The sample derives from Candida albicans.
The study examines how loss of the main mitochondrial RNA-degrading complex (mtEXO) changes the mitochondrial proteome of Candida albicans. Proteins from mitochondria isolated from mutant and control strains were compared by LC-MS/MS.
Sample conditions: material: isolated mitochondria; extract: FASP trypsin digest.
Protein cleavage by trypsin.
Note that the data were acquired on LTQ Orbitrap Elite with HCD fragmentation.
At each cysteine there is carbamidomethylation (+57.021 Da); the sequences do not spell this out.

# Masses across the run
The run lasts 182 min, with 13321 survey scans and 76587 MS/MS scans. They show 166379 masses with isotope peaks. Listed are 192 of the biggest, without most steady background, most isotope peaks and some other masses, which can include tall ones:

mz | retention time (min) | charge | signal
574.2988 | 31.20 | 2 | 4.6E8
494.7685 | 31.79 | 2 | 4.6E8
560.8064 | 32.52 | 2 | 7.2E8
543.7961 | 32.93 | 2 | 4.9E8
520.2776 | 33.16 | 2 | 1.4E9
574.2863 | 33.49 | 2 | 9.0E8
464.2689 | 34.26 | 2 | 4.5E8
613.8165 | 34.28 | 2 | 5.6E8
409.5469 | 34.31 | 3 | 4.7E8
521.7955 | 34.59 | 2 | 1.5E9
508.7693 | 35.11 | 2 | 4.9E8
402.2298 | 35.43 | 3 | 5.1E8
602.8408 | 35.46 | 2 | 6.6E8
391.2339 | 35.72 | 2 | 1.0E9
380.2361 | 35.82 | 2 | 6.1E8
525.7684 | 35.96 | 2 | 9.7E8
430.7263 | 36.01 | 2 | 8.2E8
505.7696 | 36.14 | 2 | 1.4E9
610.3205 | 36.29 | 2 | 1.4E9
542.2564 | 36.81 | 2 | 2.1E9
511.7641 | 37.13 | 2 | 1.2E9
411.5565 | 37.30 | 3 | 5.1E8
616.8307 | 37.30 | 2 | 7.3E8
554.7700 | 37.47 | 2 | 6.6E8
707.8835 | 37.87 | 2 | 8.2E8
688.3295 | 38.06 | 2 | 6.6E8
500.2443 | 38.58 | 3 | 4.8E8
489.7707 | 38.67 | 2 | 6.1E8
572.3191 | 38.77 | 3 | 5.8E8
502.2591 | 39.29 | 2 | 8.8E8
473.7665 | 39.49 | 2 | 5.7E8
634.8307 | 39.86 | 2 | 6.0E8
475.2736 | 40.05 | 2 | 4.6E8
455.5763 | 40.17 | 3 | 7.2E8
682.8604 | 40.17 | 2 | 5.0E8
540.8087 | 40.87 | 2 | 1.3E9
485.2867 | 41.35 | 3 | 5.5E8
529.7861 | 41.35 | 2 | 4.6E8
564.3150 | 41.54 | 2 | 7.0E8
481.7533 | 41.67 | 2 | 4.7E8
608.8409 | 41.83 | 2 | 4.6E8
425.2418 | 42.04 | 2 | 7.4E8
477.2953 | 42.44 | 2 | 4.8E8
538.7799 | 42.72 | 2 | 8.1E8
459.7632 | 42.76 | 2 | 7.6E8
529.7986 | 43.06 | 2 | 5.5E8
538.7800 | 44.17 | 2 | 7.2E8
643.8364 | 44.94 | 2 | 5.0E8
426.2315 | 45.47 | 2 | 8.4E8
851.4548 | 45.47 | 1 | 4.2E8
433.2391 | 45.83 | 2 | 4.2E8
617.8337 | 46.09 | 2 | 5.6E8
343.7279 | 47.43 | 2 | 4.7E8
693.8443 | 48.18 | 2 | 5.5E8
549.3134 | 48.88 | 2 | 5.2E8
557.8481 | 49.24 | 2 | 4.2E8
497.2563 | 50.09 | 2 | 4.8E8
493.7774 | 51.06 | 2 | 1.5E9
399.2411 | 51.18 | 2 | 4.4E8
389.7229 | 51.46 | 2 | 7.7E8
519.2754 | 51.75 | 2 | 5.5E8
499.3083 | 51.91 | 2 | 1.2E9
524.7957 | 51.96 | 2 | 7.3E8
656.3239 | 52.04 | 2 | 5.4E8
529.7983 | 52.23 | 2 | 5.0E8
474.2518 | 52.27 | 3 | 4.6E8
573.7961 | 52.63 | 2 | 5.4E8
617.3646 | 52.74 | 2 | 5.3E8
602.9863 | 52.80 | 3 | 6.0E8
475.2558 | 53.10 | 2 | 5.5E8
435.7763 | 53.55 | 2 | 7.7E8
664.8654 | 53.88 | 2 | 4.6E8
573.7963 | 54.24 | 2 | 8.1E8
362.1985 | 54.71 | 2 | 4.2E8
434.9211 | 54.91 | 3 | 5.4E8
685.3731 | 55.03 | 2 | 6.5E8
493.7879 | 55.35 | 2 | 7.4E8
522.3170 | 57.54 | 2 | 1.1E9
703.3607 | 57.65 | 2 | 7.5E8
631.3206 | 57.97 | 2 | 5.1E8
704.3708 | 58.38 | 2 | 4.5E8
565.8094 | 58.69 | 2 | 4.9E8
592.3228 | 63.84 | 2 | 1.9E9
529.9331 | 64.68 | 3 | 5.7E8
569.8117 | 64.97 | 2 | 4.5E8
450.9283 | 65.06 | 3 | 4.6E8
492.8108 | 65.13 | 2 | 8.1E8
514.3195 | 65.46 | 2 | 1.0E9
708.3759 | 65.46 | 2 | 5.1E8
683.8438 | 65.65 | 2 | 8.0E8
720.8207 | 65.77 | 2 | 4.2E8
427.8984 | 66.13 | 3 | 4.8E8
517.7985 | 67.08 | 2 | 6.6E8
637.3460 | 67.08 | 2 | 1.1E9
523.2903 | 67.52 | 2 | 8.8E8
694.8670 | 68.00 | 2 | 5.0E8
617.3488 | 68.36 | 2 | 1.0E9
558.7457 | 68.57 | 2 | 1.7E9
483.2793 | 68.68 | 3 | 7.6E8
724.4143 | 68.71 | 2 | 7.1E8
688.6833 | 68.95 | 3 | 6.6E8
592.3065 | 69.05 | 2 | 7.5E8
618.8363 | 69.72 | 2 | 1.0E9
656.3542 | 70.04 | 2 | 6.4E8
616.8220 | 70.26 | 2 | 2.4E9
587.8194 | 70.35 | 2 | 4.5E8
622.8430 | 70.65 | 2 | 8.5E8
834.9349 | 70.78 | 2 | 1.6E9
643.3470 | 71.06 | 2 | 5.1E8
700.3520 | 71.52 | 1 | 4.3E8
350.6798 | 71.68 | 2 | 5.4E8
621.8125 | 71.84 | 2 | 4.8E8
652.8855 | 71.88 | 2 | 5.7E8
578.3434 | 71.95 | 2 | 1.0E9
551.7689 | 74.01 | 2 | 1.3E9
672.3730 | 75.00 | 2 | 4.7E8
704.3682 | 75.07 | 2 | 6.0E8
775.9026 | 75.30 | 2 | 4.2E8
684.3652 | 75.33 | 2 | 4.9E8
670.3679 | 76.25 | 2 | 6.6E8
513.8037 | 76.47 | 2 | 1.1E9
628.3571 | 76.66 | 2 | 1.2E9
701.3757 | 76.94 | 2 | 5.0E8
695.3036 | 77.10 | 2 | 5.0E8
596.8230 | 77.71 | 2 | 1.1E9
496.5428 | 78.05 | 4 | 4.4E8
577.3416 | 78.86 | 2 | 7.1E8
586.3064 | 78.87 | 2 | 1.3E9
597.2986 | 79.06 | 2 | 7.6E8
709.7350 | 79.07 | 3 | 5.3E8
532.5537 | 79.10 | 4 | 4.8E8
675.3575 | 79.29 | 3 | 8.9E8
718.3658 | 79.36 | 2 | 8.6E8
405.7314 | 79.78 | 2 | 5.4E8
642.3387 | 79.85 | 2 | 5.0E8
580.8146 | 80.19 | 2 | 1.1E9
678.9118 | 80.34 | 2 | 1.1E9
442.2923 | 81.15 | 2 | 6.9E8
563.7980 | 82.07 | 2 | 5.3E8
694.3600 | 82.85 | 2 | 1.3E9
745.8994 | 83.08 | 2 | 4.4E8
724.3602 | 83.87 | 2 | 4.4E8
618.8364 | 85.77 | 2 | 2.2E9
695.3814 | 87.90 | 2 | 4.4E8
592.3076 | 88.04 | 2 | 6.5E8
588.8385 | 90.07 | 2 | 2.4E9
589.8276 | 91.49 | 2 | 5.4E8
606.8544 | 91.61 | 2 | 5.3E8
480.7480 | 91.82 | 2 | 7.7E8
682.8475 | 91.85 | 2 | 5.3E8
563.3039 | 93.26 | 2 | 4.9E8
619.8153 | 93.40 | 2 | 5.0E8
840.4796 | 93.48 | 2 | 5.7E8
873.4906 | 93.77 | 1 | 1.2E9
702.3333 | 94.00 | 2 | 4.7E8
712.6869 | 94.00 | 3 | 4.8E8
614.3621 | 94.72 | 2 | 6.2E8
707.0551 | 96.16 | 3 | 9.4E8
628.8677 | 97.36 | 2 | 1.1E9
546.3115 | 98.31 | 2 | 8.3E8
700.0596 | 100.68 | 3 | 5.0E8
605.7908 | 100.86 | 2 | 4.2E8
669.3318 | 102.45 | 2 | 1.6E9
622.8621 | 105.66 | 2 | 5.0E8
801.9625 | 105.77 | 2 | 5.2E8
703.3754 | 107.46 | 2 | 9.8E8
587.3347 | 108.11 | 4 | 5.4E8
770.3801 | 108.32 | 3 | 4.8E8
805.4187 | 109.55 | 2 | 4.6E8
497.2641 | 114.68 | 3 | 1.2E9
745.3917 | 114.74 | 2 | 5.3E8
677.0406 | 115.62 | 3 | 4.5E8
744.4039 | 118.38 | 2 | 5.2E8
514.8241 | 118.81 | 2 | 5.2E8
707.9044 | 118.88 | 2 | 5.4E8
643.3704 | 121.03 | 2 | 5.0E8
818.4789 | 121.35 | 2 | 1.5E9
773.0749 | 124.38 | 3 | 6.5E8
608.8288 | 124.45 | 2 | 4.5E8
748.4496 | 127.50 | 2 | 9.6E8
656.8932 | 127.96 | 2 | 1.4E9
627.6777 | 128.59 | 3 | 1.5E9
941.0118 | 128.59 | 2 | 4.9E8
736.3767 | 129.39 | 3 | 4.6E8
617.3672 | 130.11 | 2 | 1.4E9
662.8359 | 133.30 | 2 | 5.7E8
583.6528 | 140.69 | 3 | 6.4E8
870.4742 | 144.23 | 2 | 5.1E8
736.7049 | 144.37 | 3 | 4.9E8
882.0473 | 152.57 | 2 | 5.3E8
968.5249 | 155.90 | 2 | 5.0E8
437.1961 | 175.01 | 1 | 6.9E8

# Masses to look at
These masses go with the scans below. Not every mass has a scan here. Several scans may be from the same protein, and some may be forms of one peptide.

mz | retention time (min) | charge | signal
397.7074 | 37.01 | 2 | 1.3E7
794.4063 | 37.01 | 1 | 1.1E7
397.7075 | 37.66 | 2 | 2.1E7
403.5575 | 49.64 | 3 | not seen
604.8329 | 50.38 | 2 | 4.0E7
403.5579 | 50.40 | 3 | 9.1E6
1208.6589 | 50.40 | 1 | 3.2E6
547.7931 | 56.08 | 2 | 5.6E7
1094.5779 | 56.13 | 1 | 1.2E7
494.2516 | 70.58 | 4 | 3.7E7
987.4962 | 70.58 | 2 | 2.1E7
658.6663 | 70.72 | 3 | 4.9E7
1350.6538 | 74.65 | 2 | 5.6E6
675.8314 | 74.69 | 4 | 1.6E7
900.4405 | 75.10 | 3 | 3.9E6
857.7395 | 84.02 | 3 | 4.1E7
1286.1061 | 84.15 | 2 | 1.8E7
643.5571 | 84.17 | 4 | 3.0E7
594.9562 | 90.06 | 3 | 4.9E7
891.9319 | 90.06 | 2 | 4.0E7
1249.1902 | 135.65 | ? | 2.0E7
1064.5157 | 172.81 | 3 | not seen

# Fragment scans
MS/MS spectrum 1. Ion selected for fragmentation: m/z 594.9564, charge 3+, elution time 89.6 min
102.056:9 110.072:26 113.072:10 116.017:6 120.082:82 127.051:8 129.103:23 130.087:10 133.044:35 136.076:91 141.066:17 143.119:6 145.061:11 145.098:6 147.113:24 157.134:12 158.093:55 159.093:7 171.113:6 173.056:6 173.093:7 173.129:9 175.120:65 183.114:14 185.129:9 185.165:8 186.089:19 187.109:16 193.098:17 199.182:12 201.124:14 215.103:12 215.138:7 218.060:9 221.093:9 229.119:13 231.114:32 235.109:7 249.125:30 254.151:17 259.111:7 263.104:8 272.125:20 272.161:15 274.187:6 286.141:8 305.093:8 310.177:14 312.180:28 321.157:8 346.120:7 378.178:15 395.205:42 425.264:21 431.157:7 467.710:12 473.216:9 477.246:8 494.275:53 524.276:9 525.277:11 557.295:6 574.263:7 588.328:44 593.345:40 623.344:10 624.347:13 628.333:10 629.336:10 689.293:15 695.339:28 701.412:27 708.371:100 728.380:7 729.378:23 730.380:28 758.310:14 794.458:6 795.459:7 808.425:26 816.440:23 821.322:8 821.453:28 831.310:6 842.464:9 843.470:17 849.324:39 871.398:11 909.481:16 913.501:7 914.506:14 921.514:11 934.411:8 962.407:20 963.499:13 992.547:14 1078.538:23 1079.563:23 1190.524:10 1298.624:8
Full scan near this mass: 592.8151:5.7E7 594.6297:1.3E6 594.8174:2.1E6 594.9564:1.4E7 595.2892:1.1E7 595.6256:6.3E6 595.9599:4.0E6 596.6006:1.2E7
Likeliest peptide: ATYHTDCIIDVVGYR
Certainty: 99%
Ions assigned: 175.120 y1; 395.205 y3; 494.275 y4; 593.345 y5; 708.371 y6; 821.453 y7; 173.093 b2; 473.216 b4; 574.263 b5; 689.293 b6; 849.324 b7; 962.407 b8; 1190.524 b10; 158.093 y1-NH3; 321.157 y2-NH3; 378.178 y3-NH3; 477.246 y4-NH3; 831.310 b7-H2O; 145.098 a2; 934.411 a8; 110.072 Imm-H; 133.044 Imm-C(cam); 136.076 Imm-Y

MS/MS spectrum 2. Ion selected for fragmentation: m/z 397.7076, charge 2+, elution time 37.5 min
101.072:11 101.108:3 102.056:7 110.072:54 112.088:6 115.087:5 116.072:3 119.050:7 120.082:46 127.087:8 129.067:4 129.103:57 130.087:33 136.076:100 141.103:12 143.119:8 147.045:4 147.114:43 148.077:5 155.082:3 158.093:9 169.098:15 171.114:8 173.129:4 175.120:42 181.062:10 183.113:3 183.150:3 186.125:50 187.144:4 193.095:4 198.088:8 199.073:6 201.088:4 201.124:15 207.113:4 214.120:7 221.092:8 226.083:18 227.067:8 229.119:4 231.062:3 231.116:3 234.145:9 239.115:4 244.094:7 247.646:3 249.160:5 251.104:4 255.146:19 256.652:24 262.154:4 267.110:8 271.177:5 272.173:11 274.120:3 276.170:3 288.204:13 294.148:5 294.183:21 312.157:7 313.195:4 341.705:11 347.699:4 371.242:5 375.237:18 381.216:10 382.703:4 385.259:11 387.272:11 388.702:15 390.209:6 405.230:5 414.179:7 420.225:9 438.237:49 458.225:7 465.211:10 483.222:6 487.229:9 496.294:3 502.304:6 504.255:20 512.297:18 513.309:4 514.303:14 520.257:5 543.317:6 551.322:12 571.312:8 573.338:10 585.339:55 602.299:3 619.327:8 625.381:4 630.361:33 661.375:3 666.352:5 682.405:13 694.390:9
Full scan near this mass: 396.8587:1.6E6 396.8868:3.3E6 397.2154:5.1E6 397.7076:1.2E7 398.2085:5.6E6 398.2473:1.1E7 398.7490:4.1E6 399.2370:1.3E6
Likeliest peptide: QDIGSFK
Certainty: 99%
Ions assigned: 147.114 y1; 294.183 y2; 381.216 y3; 438.237 y4; 551.322 y5; 666.352 y6; 244.094 b2; 129.103 y1-H2O; 130.087 y1-NH3; 276.170 y2-H2O; 420.225 y4-H2O; 226.083 b2-H2O; 227.067 b2-NH3; 483.222 b5-H2O; 101.072 a1; 388.702 parent-H2O²⁺; 101.108 Imm-K; 120.082 Imm-F

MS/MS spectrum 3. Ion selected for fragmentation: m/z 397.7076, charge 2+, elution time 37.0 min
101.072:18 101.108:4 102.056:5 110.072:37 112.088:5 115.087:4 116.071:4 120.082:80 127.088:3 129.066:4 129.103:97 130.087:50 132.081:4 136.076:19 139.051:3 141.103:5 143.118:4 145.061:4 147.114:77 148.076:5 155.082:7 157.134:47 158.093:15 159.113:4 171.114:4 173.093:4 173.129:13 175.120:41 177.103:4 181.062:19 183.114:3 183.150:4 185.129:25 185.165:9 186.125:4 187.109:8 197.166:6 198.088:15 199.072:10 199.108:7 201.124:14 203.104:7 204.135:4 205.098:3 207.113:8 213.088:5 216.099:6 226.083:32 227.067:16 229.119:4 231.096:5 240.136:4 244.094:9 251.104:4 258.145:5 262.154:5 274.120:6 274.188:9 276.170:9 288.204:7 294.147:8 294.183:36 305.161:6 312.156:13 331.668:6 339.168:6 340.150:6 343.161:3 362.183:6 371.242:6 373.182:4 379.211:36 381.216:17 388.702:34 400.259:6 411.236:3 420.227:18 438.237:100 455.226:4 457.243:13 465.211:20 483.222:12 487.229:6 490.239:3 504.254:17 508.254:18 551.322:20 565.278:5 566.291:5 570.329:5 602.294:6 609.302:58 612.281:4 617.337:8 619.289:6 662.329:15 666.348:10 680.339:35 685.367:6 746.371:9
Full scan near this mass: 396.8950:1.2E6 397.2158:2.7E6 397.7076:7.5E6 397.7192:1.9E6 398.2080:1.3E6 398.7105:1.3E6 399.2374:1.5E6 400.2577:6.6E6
The same precursor as scan 2. The peaks in common include scan 2's b2, y1, y2, y3, y4, y5 and y6.
Likeliest peptide: QDIGSFK
Certainty: 99%
Ions assigned: 147.114 y1; 294.183 y2; 381.216 y3; 438.237 y4; 551.322 y5; 666.348 y6; 244.094 b2; 129.103 y1-H2O; 130.087 y1-NH3; 276.170 y2-H2O; 420.227 y4-H2O; 226.083 b2-H2O; 227.067 b2-NH3; 339.168 b3-H2O; 340.150 b3-NH3; 483.222 b5-H2O; 101.072 a1; 216.099 a2; 388.702 parent-H2O²⁺; 240.136 int. IGS-H2O; 258.145 int. IGS; 101.108 Imm-K; 120.082 Imm-F
Likely also present: KVNDILNQSR/3 at m/z 396.22, with 175.120 y1; 262.154 y2; 457.243 b4; 504.254 y4; 570.329 b5; 617.337 y5

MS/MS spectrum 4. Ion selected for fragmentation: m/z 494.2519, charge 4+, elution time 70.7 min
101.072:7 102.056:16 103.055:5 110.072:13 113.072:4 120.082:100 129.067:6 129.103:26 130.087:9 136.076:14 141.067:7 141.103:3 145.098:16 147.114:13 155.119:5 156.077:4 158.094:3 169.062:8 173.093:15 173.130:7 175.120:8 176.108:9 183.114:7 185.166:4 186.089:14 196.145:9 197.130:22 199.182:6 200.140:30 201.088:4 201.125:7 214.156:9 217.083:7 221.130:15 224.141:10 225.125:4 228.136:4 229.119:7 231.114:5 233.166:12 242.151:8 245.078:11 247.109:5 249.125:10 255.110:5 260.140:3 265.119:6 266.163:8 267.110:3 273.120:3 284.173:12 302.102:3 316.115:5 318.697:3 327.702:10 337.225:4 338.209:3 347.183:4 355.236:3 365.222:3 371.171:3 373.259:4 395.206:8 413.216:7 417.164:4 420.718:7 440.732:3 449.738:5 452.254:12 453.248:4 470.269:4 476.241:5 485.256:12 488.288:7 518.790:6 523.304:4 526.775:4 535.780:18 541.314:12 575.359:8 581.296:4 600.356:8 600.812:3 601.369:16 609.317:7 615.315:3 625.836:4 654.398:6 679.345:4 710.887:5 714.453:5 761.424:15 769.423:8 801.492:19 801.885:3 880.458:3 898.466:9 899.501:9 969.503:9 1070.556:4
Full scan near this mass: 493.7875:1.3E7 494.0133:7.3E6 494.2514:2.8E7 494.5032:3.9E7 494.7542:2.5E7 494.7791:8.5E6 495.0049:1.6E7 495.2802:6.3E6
Likeliest peptide: QLIDEGTFTAEDIKEHK
Certainty: 99%
Ions assigned: 147.114 y1; 284.173 y2; 413.216 y3; 541.314 y4; 654.398 y5; 327.702 y5²⁺; 769.423 y6; 898.466 y7; 449.738 y7²⁺; 969.503 y8; 485.256 y8²⁺; 1070.556 y9; 535.780 y9²⁺; 609.317 y10²⁺; 242.151 b2; 355.236 b3; 470.269 b4; 129.103 y1-H2O; 130.087 y1-NH3; 266.163 y2-H2O; 395.206 y3-H2O; 523.304 y4-H2O; 318.697 y5-H2O²⁺; 880.458 y7-H2O; 440.732 y7-H2O²⁺; 526.775 y9-H2O²⁺; 679.345 y12-H2O²⁺; 224.141 b2-H2O; 225.125 b2-NH3; 337.225 b3-H2O; 338.209 b3-NH3; 452.254 b4-H2O; 581.296 b5-H2O; 101.072 a1; 214.156 a2; 145.098 int. TA-CO; 173.093 int. TA; 201.088 int. AE; 201.125 int. ID-CO; 217.083 int. DE-CO; 221.130 int. TF-CO; 229.119 int. ID; 231.114 int. TF-H2O; 245.078 int. DE; 249.125 int. TF; 267.110 int. EH; 302.102 int. DEG; 316.115 int. AED; 417.164 int. TAED; 102.056 Imm-E; 110.072 Imm-H; 120.082 Imm-F

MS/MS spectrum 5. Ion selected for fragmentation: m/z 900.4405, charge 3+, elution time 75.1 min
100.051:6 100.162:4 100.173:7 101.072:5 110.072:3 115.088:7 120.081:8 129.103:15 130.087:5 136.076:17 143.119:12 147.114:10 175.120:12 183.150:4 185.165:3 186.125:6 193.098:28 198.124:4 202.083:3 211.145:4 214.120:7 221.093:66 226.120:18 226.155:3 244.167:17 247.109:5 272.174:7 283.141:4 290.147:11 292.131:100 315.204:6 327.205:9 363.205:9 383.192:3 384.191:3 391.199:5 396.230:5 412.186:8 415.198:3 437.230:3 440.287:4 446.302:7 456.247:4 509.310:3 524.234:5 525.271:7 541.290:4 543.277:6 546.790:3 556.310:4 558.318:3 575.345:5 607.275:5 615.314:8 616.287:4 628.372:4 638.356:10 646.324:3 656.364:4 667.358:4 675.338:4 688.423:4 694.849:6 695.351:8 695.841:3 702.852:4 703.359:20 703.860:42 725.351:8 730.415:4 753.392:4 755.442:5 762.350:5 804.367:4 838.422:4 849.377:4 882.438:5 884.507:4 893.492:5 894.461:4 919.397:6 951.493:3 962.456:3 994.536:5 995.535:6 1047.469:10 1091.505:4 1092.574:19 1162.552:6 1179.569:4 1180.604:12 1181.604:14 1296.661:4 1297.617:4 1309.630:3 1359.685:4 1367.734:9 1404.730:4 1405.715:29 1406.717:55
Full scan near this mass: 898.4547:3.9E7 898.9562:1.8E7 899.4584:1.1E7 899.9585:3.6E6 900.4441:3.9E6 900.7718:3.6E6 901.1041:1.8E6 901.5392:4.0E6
Likeliest peptide: KHGHNETDQPSFTQPLMYQEIAK
Certainty: 90%
Ions assigned: 147.114 y1; 882.438 y7; 995.535 y8; 1092.574 y9; 546.790 y9²⁺; 804.367 b7; 919.397 b8; 1047.469 b9; 524.234 b9²⁺; 616.287 b11²⁺; 129.103 y1-H2O; 130.087 y1-NH3; 607.275 b11-H2O²⁺; 101.072 Imm-Q; 110.072 Imm-H; 120.081 Imm-F; 136.076 Imm-Y

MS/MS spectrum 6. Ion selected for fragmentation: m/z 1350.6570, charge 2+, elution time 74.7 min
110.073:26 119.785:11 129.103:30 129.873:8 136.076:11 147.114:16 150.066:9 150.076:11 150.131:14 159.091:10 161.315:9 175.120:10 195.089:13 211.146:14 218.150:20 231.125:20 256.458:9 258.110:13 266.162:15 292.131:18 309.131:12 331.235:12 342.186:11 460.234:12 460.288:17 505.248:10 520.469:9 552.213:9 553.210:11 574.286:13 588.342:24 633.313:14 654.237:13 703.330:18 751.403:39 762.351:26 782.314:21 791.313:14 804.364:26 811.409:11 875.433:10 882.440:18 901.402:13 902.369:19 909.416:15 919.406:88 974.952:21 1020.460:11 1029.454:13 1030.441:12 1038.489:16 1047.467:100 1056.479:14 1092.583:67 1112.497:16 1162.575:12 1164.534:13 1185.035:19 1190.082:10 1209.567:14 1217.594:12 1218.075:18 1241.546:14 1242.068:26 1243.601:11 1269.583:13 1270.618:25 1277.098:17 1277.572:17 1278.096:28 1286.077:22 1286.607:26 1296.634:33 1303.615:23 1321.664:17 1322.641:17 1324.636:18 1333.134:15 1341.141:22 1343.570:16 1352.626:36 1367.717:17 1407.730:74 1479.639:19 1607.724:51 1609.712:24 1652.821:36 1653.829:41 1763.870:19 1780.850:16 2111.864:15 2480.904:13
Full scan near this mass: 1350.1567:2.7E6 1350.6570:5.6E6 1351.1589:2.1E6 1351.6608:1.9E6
Likeliest peptide: KHGHNETDQPSFTQPLMYQEIAK selected as M+1
Certainty: 99%
Ions assigned: 147.114 y1; 218.150 y2; 331.235 y3; 588.342 y5; 751.403 y6; 882.440 y7; 1092.583 y9; 1321.664 y11; 1652.821 y14; 1217.594 y21²⁺; 1286.077 y22²⁺; 266.162 b2; 460.234 b4; 574.286 b5; 703.330 b6; 804.364 b7; 919.406 b8; 1047.467 b9; 1479.639 b13; 1607.724 b14; 909.416 b16²⁺; 974.952 b17²⁺; 1056.479 b18²⁺; 1185.035 b20²⁺; 1277.098 b22²⁺; 129.103 y1-H2O; 1763.870 y15-NH3; 1277.572 y22-NH3²⁺; 901.402 b8-H2O; 902.369 b8-NH3; 1029.454 b9-H2O; 1030.441 b9-NH3; 1341.141 parent-H2O²⁺; 195.089 int. HG; 211.146 int. PL; 258.110 int. QE; 292.131 int. YQ; 309.131 int. GHN; 342.186 int. PLM; 505.248 int. PLMY; 552.213 int. MYQE; 762.351 int. PLMYQE; 110.073 Imm-H; 136.076 Imm-Y; 1653.829 y14 isotope

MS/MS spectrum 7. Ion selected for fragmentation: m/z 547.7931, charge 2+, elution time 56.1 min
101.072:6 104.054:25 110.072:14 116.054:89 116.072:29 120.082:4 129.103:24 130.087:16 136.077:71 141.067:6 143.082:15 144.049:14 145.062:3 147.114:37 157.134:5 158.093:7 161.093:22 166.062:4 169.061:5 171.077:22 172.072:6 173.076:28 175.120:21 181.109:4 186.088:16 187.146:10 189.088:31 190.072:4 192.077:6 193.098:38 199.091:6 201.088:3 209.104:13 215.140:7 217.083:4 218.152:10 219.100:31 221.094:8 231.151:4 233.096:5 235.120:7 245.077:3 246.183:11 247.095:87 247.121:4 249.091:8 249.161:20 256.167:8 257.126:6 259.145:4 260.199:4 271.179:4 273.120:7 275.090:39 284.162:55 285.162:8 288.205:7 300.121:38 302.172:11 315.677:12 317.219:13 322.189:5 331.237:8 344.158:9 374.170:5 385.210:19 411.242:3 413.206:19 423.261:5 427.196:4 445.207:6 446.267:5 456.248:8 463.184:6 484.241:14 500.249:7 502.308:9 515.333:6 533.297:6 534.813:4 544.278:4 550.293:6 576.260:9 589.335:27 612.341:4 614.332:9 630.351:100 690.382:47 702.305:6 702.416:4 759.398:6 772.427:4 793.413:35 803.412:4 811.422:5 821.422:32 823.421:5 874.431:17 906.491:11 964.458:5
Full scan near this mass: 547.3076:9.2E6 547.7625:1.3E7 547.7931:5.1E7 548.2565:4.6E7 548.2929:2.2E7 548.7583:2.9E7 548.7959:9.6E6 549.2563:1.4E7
Likeliest peptide: STLYPSDIAK
Certainty: 99%
Ions assigned: 147.114 y1; 218.152 y2; 331.237 y3; 446.267 y4; 533.297 y5; 630.351 y6; 315.677 y6²⁺; 793.413 y7; 906.491 y8; 189.088 b2; 302.172 b3; 129.103 y1-H2O; 130.087 y1-NH3; 612.341 y6-H2O; 171.077 b2-H2O; 284.162 b3-H2O; 544.278 b5-H2O; 161.093 a2; 300.121 int. PSD; 413.206 int. PSDI; 463.184 int. YPSD; 484.241 int. PSDIA; 136.077 Imm-Y

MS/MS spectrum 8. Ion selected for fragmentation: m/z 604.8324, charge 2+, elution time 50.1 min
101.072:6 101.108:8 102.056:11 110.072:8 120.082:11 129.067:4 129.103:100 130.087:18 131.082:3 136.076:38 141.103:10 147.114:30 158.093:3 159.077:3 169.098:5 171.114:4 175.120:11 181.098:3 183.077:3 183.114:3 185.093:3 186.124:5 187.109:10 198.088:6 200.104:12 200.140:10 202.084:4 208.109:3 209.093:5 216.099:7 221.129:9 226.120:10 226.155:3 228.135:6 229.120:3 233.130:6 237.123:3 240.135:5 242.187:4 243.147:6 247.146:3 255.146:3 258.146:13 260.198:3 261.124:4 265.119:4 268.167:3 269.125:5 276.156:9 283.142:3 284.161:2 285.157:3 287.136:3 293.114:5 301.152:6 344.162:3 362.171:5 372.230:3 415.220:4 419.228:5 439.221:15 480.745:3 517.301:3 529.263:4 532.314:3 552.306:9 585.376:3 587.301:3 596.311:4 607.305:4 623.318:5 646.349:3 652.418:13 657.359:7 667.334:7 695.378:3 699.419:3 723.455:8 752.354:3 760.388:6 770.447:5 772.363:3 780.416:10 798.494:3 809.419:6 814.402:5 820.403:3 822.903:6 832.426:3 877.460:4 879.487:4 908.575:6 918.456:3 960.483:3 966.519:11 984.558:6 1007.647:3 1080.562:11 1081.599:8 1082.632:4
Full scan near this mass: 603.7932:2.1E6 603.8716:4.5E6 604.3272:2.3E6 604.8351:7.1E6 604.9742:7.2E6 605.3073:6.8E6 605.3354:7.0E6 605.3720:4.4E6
Likeliest peptide: KNSVIDIYEK
Certainty: 99%
Ions assigned: 147.114 y1; 276.156 y2; 439.221 y3; 552.306 y4; 667.334 y5; 780.416 y6; 879.487 y7; 966.519 y8; 1080.562 y9; 243.147 b2; 657.359 b6; 770.447 b7; 129.103 y1-H2O; 130.087 y1-NH3; 258.146 y2-H2O; 226.120 b2-NH3; 101.108 a1; 283.142 int. NSV-H2O; 301.152 int. NSV; 415.220 int. SVID; 102.056 Imm-E; 136.076 Imm-Y

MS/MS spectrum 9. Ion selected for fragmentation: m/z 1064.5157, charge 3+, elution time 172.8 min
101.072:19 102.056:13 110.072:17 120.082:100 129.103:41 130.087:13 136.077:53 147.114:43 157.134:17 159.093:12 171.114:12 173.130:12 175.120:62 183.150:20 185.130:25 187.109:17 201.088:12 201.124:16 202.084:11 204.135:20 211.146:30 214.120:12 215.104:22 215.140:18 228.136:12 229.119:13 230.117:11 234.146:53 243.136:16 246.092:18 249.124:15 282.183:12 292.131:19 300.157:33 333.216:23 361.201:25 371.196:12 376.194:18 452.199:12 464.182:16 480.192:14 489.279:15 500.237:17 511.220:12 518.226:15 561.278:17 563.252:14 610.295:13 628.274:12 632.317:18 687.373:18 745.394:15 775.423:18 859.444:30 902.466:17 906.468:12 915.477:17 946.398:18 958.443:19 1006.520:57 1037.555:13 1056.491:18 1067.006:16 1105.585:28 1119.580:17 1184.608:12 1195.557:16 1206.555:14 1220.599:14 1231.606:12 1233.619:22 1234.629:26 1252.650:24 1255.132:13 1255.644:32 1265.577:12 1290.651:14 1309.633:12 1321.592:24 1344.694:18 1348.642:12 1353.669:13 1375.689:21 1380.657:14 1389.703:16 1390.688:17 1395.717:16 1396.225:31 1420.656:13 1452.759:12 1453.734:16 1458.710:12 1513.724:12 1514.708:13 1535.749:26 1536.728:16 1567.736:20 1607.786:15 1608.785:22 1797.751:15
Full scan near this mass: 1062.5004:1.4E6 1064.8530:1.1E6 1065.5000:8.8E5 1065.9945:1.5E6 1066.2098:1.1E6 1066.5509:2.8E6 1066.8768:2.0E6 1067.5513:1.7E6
Likeliest peptide: AIDAPIFHVNADDVEACTFVFNLAAEWR
Certainty: 99%
Ions assigned: 175.120 y1; 361.201 y2; 561.278 y4; 632.317 y5; 745.394 y6; 859.444 y7; 1006.520 y8; 1105.585 y9; 1252.650 y10; 1513.724 y12; 185.130 b2; 300.157 b3; 371.196 b4; 1607.786 b15; 1234.629 y10-H2O; 1567.736 y13-NH3; 1353.669 y23-H2O²⁺; 157.134 a2; 282.183 int. API; 480.192 int. ACTF; 102.056 Imm-E; 110.072 Imm-H; 120.082 Imm-F; 159.093 Imm-W; 1608.785 b15 isotope

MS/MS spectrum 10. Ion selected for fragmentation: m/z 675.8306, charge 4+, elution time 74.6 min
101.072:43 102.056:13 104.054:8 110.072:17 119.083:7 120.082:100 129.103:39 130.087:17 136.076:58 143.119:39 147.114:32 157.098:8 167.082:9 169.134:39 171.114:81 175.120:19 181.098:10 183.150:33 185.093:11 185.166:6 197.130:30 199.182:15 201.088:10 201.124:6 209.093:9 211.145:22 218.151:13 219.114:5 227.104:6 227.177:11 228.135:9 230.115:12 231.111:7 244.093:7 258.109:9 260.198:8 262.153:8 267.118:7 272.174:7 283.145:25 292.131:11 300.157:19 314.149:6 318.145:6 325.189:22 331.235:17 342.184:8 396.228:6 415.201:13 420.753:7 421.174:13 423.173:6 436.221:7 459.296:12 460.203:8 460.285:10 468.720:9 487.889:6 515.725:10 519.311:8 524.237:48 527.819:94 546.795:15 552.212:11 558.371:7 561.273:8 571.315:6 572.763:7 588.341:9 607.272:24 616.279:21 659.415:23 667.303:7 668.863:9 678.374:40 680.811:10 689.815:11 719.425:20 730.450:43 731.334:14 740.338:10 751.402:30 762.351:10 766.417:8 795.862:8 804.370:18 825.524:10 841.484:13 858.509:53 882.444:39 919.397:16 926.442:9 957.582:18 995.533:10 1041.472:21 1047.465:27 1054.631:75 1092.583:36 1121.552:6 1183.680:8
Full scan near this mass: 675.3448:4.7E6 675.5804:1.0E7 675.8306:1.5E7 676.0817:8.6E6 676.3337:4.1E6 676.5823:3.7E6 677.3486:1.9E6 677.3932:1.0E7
Likeliest peptide: KHGHNETDQPSFTQPLMYQEIAK selected as M+1
Certainty: 98%
Ions assigned: 147.114 y1; 218.151 y2; 331.235 y3; 588.341 y5; 751.402 y6; 882.444 y7; 995.533 y8; 1092.583 y9; 546.795 y9²⁺; 919.397 b8; 460.203 b8²⁺; 1047.465 b9; 524.237 b9²⁺; 572.763 b10²⁺; 616.279 b11²⁺; 689.815 b12²⁺; 740.338 b13²⁺; 129.103 y1-H2O; 130.087 y1-NH3; 201.124 y2-NH3; 571.315 y5-NH3; 515.725 b9-NH3²⁺; 607.272 b11-H2O²⁺; 680.811 b12-H2O²⁺; 731.334 b13-H2O²⁺; 795.862 b14-NH3²⁺; 342.184 int. PLM; 421.174 int. YQE; 423.173 int. MYQ; 552.212 int. MYQE; 561.273 int. PSFTQ; 762.351 int. PLMYQE; 101.072 Imm-Q; 102.056 Imm-E; 104.054 Imm-M; 110.072 Imm-H; 120.082 Imm-F; 136.076 Imm-Y

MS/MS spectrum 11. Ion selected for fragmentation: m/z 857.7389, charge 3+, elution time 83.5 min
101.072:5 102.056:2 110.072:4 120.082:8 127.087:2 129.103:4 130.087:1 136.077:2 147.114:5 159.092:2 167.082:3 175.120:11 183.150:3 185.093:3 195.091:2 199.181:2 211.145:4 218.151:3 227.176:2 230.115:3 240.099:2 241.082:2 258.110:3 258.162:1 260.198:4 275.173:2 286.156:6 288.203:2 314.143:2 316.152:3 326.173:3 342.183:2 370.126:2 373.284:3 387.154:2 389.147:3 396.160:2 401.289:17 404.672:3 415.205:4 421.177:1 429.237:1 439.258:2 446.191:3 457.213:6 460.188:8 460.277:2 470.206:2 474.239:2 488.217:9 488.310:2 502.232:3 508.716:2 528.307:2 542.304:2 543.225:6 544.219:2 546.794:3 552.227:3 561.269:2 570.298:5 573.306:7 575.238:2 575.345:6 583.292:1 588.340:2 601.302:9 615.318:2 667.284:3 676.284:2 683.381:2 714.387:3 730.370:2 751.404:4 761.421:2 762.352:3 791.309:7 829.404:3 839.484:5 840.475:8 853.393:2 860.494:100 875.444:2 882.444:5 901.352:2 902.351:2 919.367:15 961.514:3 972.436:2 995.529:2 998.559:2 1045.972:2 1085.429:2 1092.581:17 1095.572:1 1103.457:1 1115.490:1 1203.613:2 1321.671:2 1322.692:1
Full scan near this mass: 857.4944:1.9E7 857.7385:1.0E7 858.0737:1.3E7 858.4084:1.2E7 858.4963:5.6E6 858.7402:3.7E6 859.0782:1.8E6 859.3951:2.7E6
Compared with scan 5, this peptide measures about 128.10 Da lighter. The peaks in common include scan 5's y1, y7, y8, y9 and y9²⁺. Shifted by that mass, divided by the ion's charge: scan 5's b8 to 791.309 (b7 here), b9 to 919.367 (b8 here), b9²⁺ to 460.188 (b8²⁺ here), b11²⁺ to 552.227 (b10²⁺ here).
Likeliest peptide: HGHNETDQPSFTQPLMYQEIAK
Certainty: 99%
Ions assigned: 147.114 y1; 218.151 y2; 460.277 y4; 588.340 y5; 751.404 y6; 882.444 y7; 995.529 y8; 1092.581 y9; 546.794 y9²⁺; 1321.671 y11; 195.091 b2; 446.191 b4; 575.238 b5; 676.284 b6; 791.309 b7; 396.160 b7²⁺; 919.367 b8; 460.188 b8²⁺; 508.716 b9²⁺; 1103.457 b10; 552.227 b10²⁺; 129.103 y1-H2O; 130.087 y1-NH3; 286.156 y5-NH3²⁺; 1203.613 y10-NH3; 314.143 b3-H2O; 387.154 b7-H2O²⁺; 901.352 b8-H2O; 902.351 b8-NH3; 1085.429 b10-H2O; 543.225 b10-H2O²⁺; 667.284 b12-H2O²⁺; 342.183 int. PLM; 421.177 int. YQE; 474.239 int. FTQP; 561.269 int. PSFTQ; 762.352 int. PLMYQE; 101.072 Imm-Q; 102.056 Imm-E; 110.072 Imm-H; 120.082 Imm-F; 136.077 Imm-Y

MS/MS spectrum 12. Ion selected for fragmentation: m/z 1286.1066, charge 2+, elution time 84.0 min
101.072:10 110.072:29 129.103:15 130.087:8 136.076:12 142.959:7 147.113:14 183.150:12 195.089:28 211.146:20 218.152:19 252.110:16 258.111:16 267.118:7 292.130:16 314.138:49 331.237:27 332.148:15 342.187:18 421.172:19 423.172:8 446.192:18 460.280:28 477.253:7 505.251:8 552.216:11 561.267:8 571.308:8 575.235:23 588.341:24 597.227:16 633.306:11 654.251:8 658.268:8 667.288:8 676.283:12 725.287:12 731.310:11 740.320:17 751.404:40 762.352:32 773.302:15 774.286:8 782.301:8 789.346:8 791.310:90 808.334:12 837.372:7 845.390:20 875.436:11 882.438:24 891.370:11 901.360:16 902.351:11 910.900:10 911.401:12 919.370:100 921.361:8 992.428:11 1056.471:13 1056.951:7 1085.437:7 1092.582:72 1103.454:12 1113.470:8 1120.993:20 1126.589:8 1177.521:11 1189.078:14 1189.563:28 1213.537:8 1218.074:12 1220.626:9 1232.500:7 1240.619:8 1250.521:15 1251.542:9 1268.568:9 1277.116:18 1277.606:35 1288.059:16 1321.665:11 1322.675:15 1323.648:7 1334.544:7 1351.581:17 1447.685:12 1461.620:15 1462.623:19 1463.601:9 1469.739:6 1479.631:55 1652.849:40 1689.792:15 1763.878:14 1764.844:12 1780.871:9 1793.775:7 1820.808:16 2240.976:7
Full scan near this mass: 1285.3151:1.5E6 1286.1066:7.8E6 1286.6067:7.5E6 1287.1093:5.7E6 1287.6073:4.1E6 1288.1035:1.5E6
The same neutral mass as scan 11, in a different charge state and at about the same time. Shared peaks include that scan's b10, y1, y2, y4, y5, y6, y7 and y9.
Likeliest peptide: HGHNETDQPSFTQPLMYQEIAK
Certainty: 99%
Ions assigned: 147.113 y1; 218.152 y2; 331.237 y3; 460.280 y4; 588.341 y5; 751.404 y6; 882.438 y7; 1092.582 y9; 1220.626 y10; 1652.849 y14; 1189.078 y20²⁺; 195.089 b2; 332.148 b3; 446.192 b4; 575.235 b5; 676.283 b6; 791.310 b7; 919.370 b8; 1103.454 b10; 1250.521 b11; 1351.581 b12; 1479.631 b13; 740.320 b13²⁺; 1689.792 b15; 845.390 b15²⁺; 1820.808 b16; 910.900 b16²⁺; 992.428 b17²⁺; 1056.471 b18²⁺; 2240.976 b19; 1120.993 b19²⁺; 1177.521 b20²⁺; 129.103 y1-H2O; 130.087 y1-NH3; 571.308 y5-NH3; 1763.878 y15-NH3; 314.138 b3-H2O; 658.268 b6-H2O; 773.302 b7-H2O; 774.286 b7-NH3; 901.360 b8-H2O; 902.351 b8-NH3; 1085.437 b10-H2O; 1232.500 b11-H2O; 1334.544 b12-NH3; 667.288 b12-H2O²⁺; 1461.620 b13-H2O; 1462.623 b13-NH3; 731.310 b13-H2O²⁺; 891.370 a8; 1277.116 parent-H2O²⁺; 1277.606 parent-NH3²⁺; 183.150 int. PL-CO; 211.146 int. PL; 252.110 int. HN; 258.111 int. QE; 292.130 int. YQ; 342.187 int. PLM; 421.172 int. YQE; 423.172 int. MYQ; 505.251 int. PLMY; 552.216 int. MYQE; 561.267 int. PSFTQ; 633.306 int. PLMYQ; 762.352 int. PLMYQE; 101.072 Imm-Q; 110.072 Imm-H; 136.076 Imm-Y; 911.401 b16²⁺ isotope

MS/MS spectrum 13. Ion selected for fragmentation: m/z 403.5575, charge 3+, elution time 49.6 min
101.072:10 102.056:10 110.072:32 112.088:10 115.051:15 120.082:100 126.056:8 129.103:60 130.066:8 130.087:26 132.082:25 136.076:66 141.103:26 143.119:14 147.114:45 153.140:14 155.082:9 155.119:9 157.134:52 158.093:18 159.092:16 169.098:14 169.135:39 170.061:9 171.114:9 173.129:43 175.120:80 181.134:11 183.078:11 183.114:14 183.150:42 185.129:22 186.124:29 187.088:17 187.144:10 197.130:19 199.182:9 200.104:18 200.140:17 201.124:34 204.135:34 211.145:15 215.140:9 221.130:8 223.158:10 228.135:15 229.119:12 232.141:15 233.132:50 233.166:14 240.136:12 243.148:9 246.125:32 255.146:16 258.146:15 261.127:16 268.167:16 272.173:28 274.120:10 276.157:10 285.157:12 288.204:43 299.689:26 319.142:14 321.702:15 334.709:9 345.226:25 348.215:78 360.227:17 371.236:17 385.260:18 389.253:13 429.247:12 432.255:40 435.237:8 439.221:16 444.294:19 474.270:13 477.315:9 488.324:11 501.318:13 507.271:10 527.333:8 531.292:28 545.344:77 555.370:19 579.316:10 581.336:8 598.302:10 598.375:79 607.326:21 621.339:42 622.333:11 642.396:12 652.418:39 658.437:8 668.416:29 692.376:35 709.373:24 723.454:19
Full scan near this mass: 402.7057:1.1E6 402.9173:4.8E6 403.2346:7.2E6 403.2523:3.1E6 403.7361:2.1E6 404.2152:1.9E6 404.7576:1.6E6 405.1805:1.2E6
The same neutral mass as scan 8, in a different charge state and at about the same time. Recurring here: that scan's b2, y1, y2 and y3.
Likeliest peptide: KNSVIDIYEK
Certainty: 90%
Ions assigned: 147.114 y1; 276.157 y2; 439.221 y3; 243.148 b2; 429.247 b4; 129.103 y1-H2O; 130.087 y1-NH3; 258.146 y2-H2O; 102.056 Imm-E; 136.076 Imm-Y
Likely also present: LAFNGVGK/2 at m/z 403.23, with 185.129 b2; 204.135 y2; 360.227 y4; 474.270 y5; 621.339 y6; 692.376 y7

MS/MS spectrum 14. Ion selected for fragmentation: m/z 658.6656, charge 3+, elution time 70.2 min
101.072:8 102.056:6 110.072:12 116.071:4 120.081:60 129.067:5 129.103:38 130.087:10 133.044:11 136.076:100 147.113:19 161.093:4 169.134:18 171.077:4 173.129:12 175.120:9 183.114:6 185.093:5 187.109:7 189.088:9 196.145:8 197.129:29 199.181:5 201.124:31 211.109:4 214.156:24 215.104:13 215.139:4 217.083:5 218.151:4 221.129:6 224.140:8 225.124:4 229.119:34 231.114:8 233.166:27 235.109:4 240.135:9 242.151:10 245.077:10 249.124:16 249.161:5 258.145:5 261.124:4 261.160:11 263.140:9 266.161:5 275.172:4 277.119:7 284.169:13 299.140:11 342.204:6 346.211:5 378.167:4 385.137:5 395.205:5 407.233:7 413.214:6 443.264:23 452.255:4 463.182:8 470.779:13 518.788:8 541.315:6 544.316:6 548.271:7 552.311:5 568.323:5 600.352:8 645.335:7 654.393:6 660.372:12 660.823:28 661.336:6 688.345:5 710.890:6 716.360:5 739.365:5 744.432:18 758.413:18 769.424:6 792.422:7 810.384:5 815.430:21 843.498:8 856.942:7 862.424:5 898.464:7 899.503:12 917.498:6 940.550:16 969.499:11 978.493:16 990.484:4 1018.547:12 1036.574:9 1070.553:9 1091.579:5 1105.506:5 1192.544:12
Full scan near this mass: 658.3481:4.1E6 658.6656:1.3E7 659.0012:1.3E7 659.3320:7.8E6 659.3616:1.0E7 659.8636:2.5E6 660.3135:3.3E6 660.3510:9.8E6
Same neutral mass as scan 4, in a different charge state and at about the same time. The peaks in common include scan 4's y2, y3, y4, y5, y6, y7, y8 and y9.
Likeliest peptide: QLIDEGTFTAEDIKEHK
Certainty: 99%
Ions assigned: 147.113 y1; 284.169 y2; 413.214 y3; 541.315 y4; 654.393 y5; 769.424 y6; 898.464 y7; 969.499 y8; 1070.553 y9; 688.345 y12²⁺; 810.384 y14²⁺; 242.151 b2; 129.103 y1-H2O; 130.087 y1-NH3; 266.161 y2-H2O; 395.205 y3-H2O; 224.140 b2-H2O; 225.124 b2-NH3; 452.255 b4-H2O; 739.365 b7-H2O; 101.072 a1; 214.156 a2; 342.204 int. LID; 102.056 Imm-E; 110.072 Imm-H; 120.081 Imm-F
Likely also present: VDYPVSLTPAQK/2 at m/z 659.36, with 215.104 b2; 275.172 y2; 346.211 y3; 378.167 b3; 443.264 y4; 744.432 y7; 843.498 y8; 940.550 y9

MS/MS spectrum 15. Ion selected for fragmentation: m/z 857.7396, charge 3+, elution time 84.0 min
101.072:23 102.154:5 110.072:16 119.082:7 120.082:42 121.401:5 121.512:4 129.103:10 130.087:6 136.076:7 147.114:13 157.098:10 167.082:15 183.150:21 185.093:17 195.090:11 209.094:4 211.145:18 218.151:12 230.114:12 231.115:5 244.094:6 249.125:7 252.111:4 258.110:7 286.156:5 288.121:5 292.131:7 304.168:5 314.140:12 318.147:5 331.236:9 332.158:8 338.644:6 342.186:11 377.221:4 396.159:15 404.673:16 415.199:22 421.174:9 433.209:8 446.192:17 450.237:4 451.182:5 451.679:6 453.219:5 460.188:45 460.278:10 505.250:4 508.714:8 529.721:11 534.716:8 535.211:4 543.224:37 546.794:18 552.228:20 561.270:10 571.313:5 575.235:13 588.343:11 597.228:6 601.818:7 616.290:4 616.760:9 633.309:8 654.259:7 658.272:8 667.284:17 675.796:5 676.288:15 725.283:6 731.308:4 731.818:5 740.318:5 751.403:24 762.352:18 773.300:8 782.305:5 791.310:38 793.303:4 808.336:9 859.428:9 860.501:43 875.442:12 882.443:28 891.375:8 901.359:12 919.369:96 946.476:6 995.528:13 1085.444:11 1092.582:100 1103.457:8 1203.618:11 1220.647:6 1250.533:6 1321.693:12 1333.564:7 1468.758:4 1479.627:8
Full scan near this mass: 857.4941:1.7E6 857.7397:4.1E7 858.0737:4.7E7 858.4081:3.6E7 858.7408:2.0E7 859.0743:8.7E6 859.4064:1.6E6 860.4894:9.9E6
Same neutral mass as scan 12, in a different charge state and at about the same time. Recurring here: that scan's y2, y3, y4, y5, y6, y7, y9 and y10.
Likeliest peptide: HGHNETDQPSFTQPLMYQEIAK
Certainty: 99%
Ions assigned: 147.114 y1; 218.151 y2; 331.236 y3; 460.278 y4; 588.343 y5; 751.403 y6; 882.443 y7; 995.528 y8; 1092.582 y9; 546.794 y9²⁺; 1220.647 y10; 1321.693 y11; 1468.758 y12; 195.090 b2; 446.192 b4; 575.235 b5; 288.121 b5²⁺; 676.288 b6; 338.644 b6²⁺; 791.310 b7; 396.159 b7²⁺; 919.369 b8; 460.188 b8²⁺; 508.714 b9²⁺; 1103.457 b10; 552.228 b10²⁺; 1250.533 b11; 1479.627 b13; 740.318 b13²⁺; 129.103 y1-H2O; 130.087 y1-NH3; 571.313 y5-NH3; 286.156 y5-NH3²⁺; 433.209 y7-NH3²⁺; 1203.618 y10-NH3; 601.818 y10-H2O²⁺; 314.140 b3-H2O; 658.272 b6-H2O; 773.300 b7-H2O; 901.359 b8-H2O; 451.182 b8-H2O²⁺; 451.679 b8-NH3²⁺; 1085.444 b10-H2O; 543.224 b10-H2O²⁺; 616.760 b11-H2O²⁺; 1333.564 b12-H2O; 667.284 b12-H2O²⁺; 731.308 b13-H2O²⁺; 891.375 a8; 157.098 int. PS-CO; 167.082 int. PS-H2O; 183.150 int. PL-CO; 185.093 int. PS; 211.145 int. PL; 230.114 int. TQ; 231.115 int. FT-H2O; 244.094 int. NE; 249.125 int. FT; 252.111 int. HN; 258.110 int. QE; 292.131 int. YQ; 342.186 int. PLM; 421.174 int. YQE; 505.250 int. PLMY; 561.270 int. PSFTQ; 633.309 int. PLMYQ; 762.352 int. PLMYQE; 101.072 Imm-Q; 110.072 Imm-H; 120.082 Imm-F; 136.076 Imm-Y

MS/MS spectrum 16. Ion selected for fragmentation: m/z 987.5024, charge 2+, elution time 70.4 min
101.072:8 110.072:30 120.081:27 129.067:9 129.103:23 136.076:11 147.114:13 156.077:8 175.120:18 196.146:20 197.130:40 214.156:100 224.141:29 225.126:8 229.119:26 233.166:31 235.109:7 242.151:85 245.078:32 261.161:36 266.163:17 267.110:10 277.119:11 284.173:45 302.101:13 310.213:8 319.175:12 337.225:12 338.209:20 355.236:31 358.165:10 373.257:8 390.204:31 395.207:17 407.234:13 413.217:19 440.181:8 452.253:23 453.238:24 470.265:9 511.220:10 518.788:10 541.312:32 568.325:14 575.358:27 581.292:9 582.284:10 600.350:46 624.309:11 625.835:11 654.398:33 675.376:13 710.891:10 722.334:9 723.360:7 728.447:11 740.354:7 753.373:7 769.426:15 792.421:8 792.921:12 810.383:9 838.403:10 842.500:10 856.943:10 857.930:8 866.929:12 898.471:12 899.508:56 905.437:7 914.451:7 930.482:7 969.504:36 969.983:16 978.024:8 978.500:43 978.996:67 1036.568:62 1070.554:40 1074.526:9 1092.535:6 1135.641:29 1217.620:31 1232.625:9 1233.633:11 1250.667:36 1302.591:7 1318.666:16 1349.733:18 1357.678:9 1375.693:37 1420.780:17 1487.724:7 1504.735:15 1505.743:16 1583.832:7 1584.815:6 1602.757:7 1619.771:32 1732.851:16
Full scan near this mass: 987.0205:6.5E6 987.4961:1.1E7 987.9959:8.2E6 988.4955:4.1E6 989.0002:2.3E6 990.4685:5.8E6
Same neutral mass as scan 4, in a different charge state and at about the same time. Shared peaks include that scan's y2, y3, y4, y5, y6, y7, y8 and y9.
Likeliest peptide: QLIDEGTFTAEDIKEHK
Certainty: 99%
Ions assigned: 147.114 y1; 284.173 y2; 413.217 y3; 541.312 y4; 654.398 y5; 769.426 y6; 898.471 y7; 969.504 y8; 1070.554 y9; 1217.620 y10; 1318.666 y11; 1375.693 y12; 1504.735 y13; 1619.771 y14; 810.383 y14²⁺; 1732.851 y15; 866.929 y15²⁺; 242.151 b2; 355.236 b3; 470.265 b4; 914.451 b16²⁺; 129.103 y1-H2O; 266.163 y2-H2O; 395.207 y3-H2O; 1357.678 y12-H2O; 857.930 y15-H2O²⁺; 224.141 b2-H2O; 225.126 b2-NH3; 337.225 b3-H2O; 338.209 b3-NH3; 452.253 b4-H2O; 453.238 b4-NH3; 581.292 b5-H2O; 582.284 b5-NH3; 740.354 b7-NH3; 1302.591 b12-H2O; 905.437 b16-H2O²⁺; 101.072 a1; 214.156 a2; 978.500 parent-H2O²⁺; 978.996 parent-NH3²⁺; 229.119 int. ID; 245.078 int. DE; 267.110 int. EH; 302.101 int. DEG; 358.165 int. IDE; 110.072 Imm-H; 120.081 Imm-F; 1505.743 y13 isotope

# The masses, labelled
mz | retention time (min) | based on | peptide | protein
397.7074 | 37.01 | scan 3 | QDIGSFK | KGD1
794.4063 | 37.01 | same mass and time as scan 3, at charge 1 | QDIGSFK | KGD1
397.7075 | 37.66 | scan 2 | QDIGSFK | KGD1
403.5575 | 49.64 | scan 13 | KNSVIDIYEK | KGD1
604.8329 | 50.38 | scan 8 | KNSVIDIYEK | KGD1
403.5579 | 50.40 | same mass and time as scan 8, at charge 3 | KNSVIDIYEK | KGD1
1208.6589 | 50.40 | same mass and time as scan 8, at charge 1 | KNSVIDIYEK | KGD1
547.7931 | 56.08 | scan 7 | STLYPSDIAK | KGD1
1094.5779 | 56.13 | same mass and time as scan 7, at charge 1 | STLYPSDIAK | KGD1
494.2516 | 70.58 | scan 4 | QLIDEGTFTAEDIKEHK | KGD1
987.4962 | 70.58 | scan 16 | QLIDEGTFTAEDIKEHK | KGD1
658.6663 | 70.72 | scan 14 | QLIDEGTFTAEDIKEHK | KGD1
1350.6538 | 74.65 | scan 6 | KHGHNETDQPSFTQPLMYQEIAK selected as M+1 | KGD1
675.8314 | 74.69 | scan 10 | KHGHNETDQPSFTQPLMYQEIAK selected as M+1 | KGD1
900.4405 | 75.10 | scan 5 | KHGHNETDQPSFTQPLMYQEIAK | KGD1
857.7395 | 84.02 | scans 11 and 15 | HGHNETDQPSFTQPLMYQEIAK | KGD1
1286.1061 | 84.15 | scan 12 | HGHNETDQPSFTQPLMYQEIAK | KGD1
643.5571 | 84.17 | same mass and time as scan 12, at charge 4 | HGHNETDQPSFTQPLMYQEIAK | KGD1
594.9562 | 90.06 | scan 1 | ATYHTDCIIDVVGYR | KGD1
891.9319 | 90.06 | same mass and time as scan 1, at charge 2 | ATYHTDCIIDVVGYR | KGD1
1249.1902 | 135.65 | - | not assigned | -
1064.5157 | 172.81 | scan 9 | AIDAPIFHVNADDVEACTFVFNLAAEWR | KGD1

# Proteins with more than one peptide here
- Scans 1, 2, 3, 4, 5, 6, 7, 8, 9, 10, 11, 12, 13, 14, 15 and 16: 8 peptides of 2-oxoglutarate dehydrogenase, mitochondrial (KGD1, A0A1D8PJ26). These scans cover residues 377-383 and 439-541 of its 996 residues.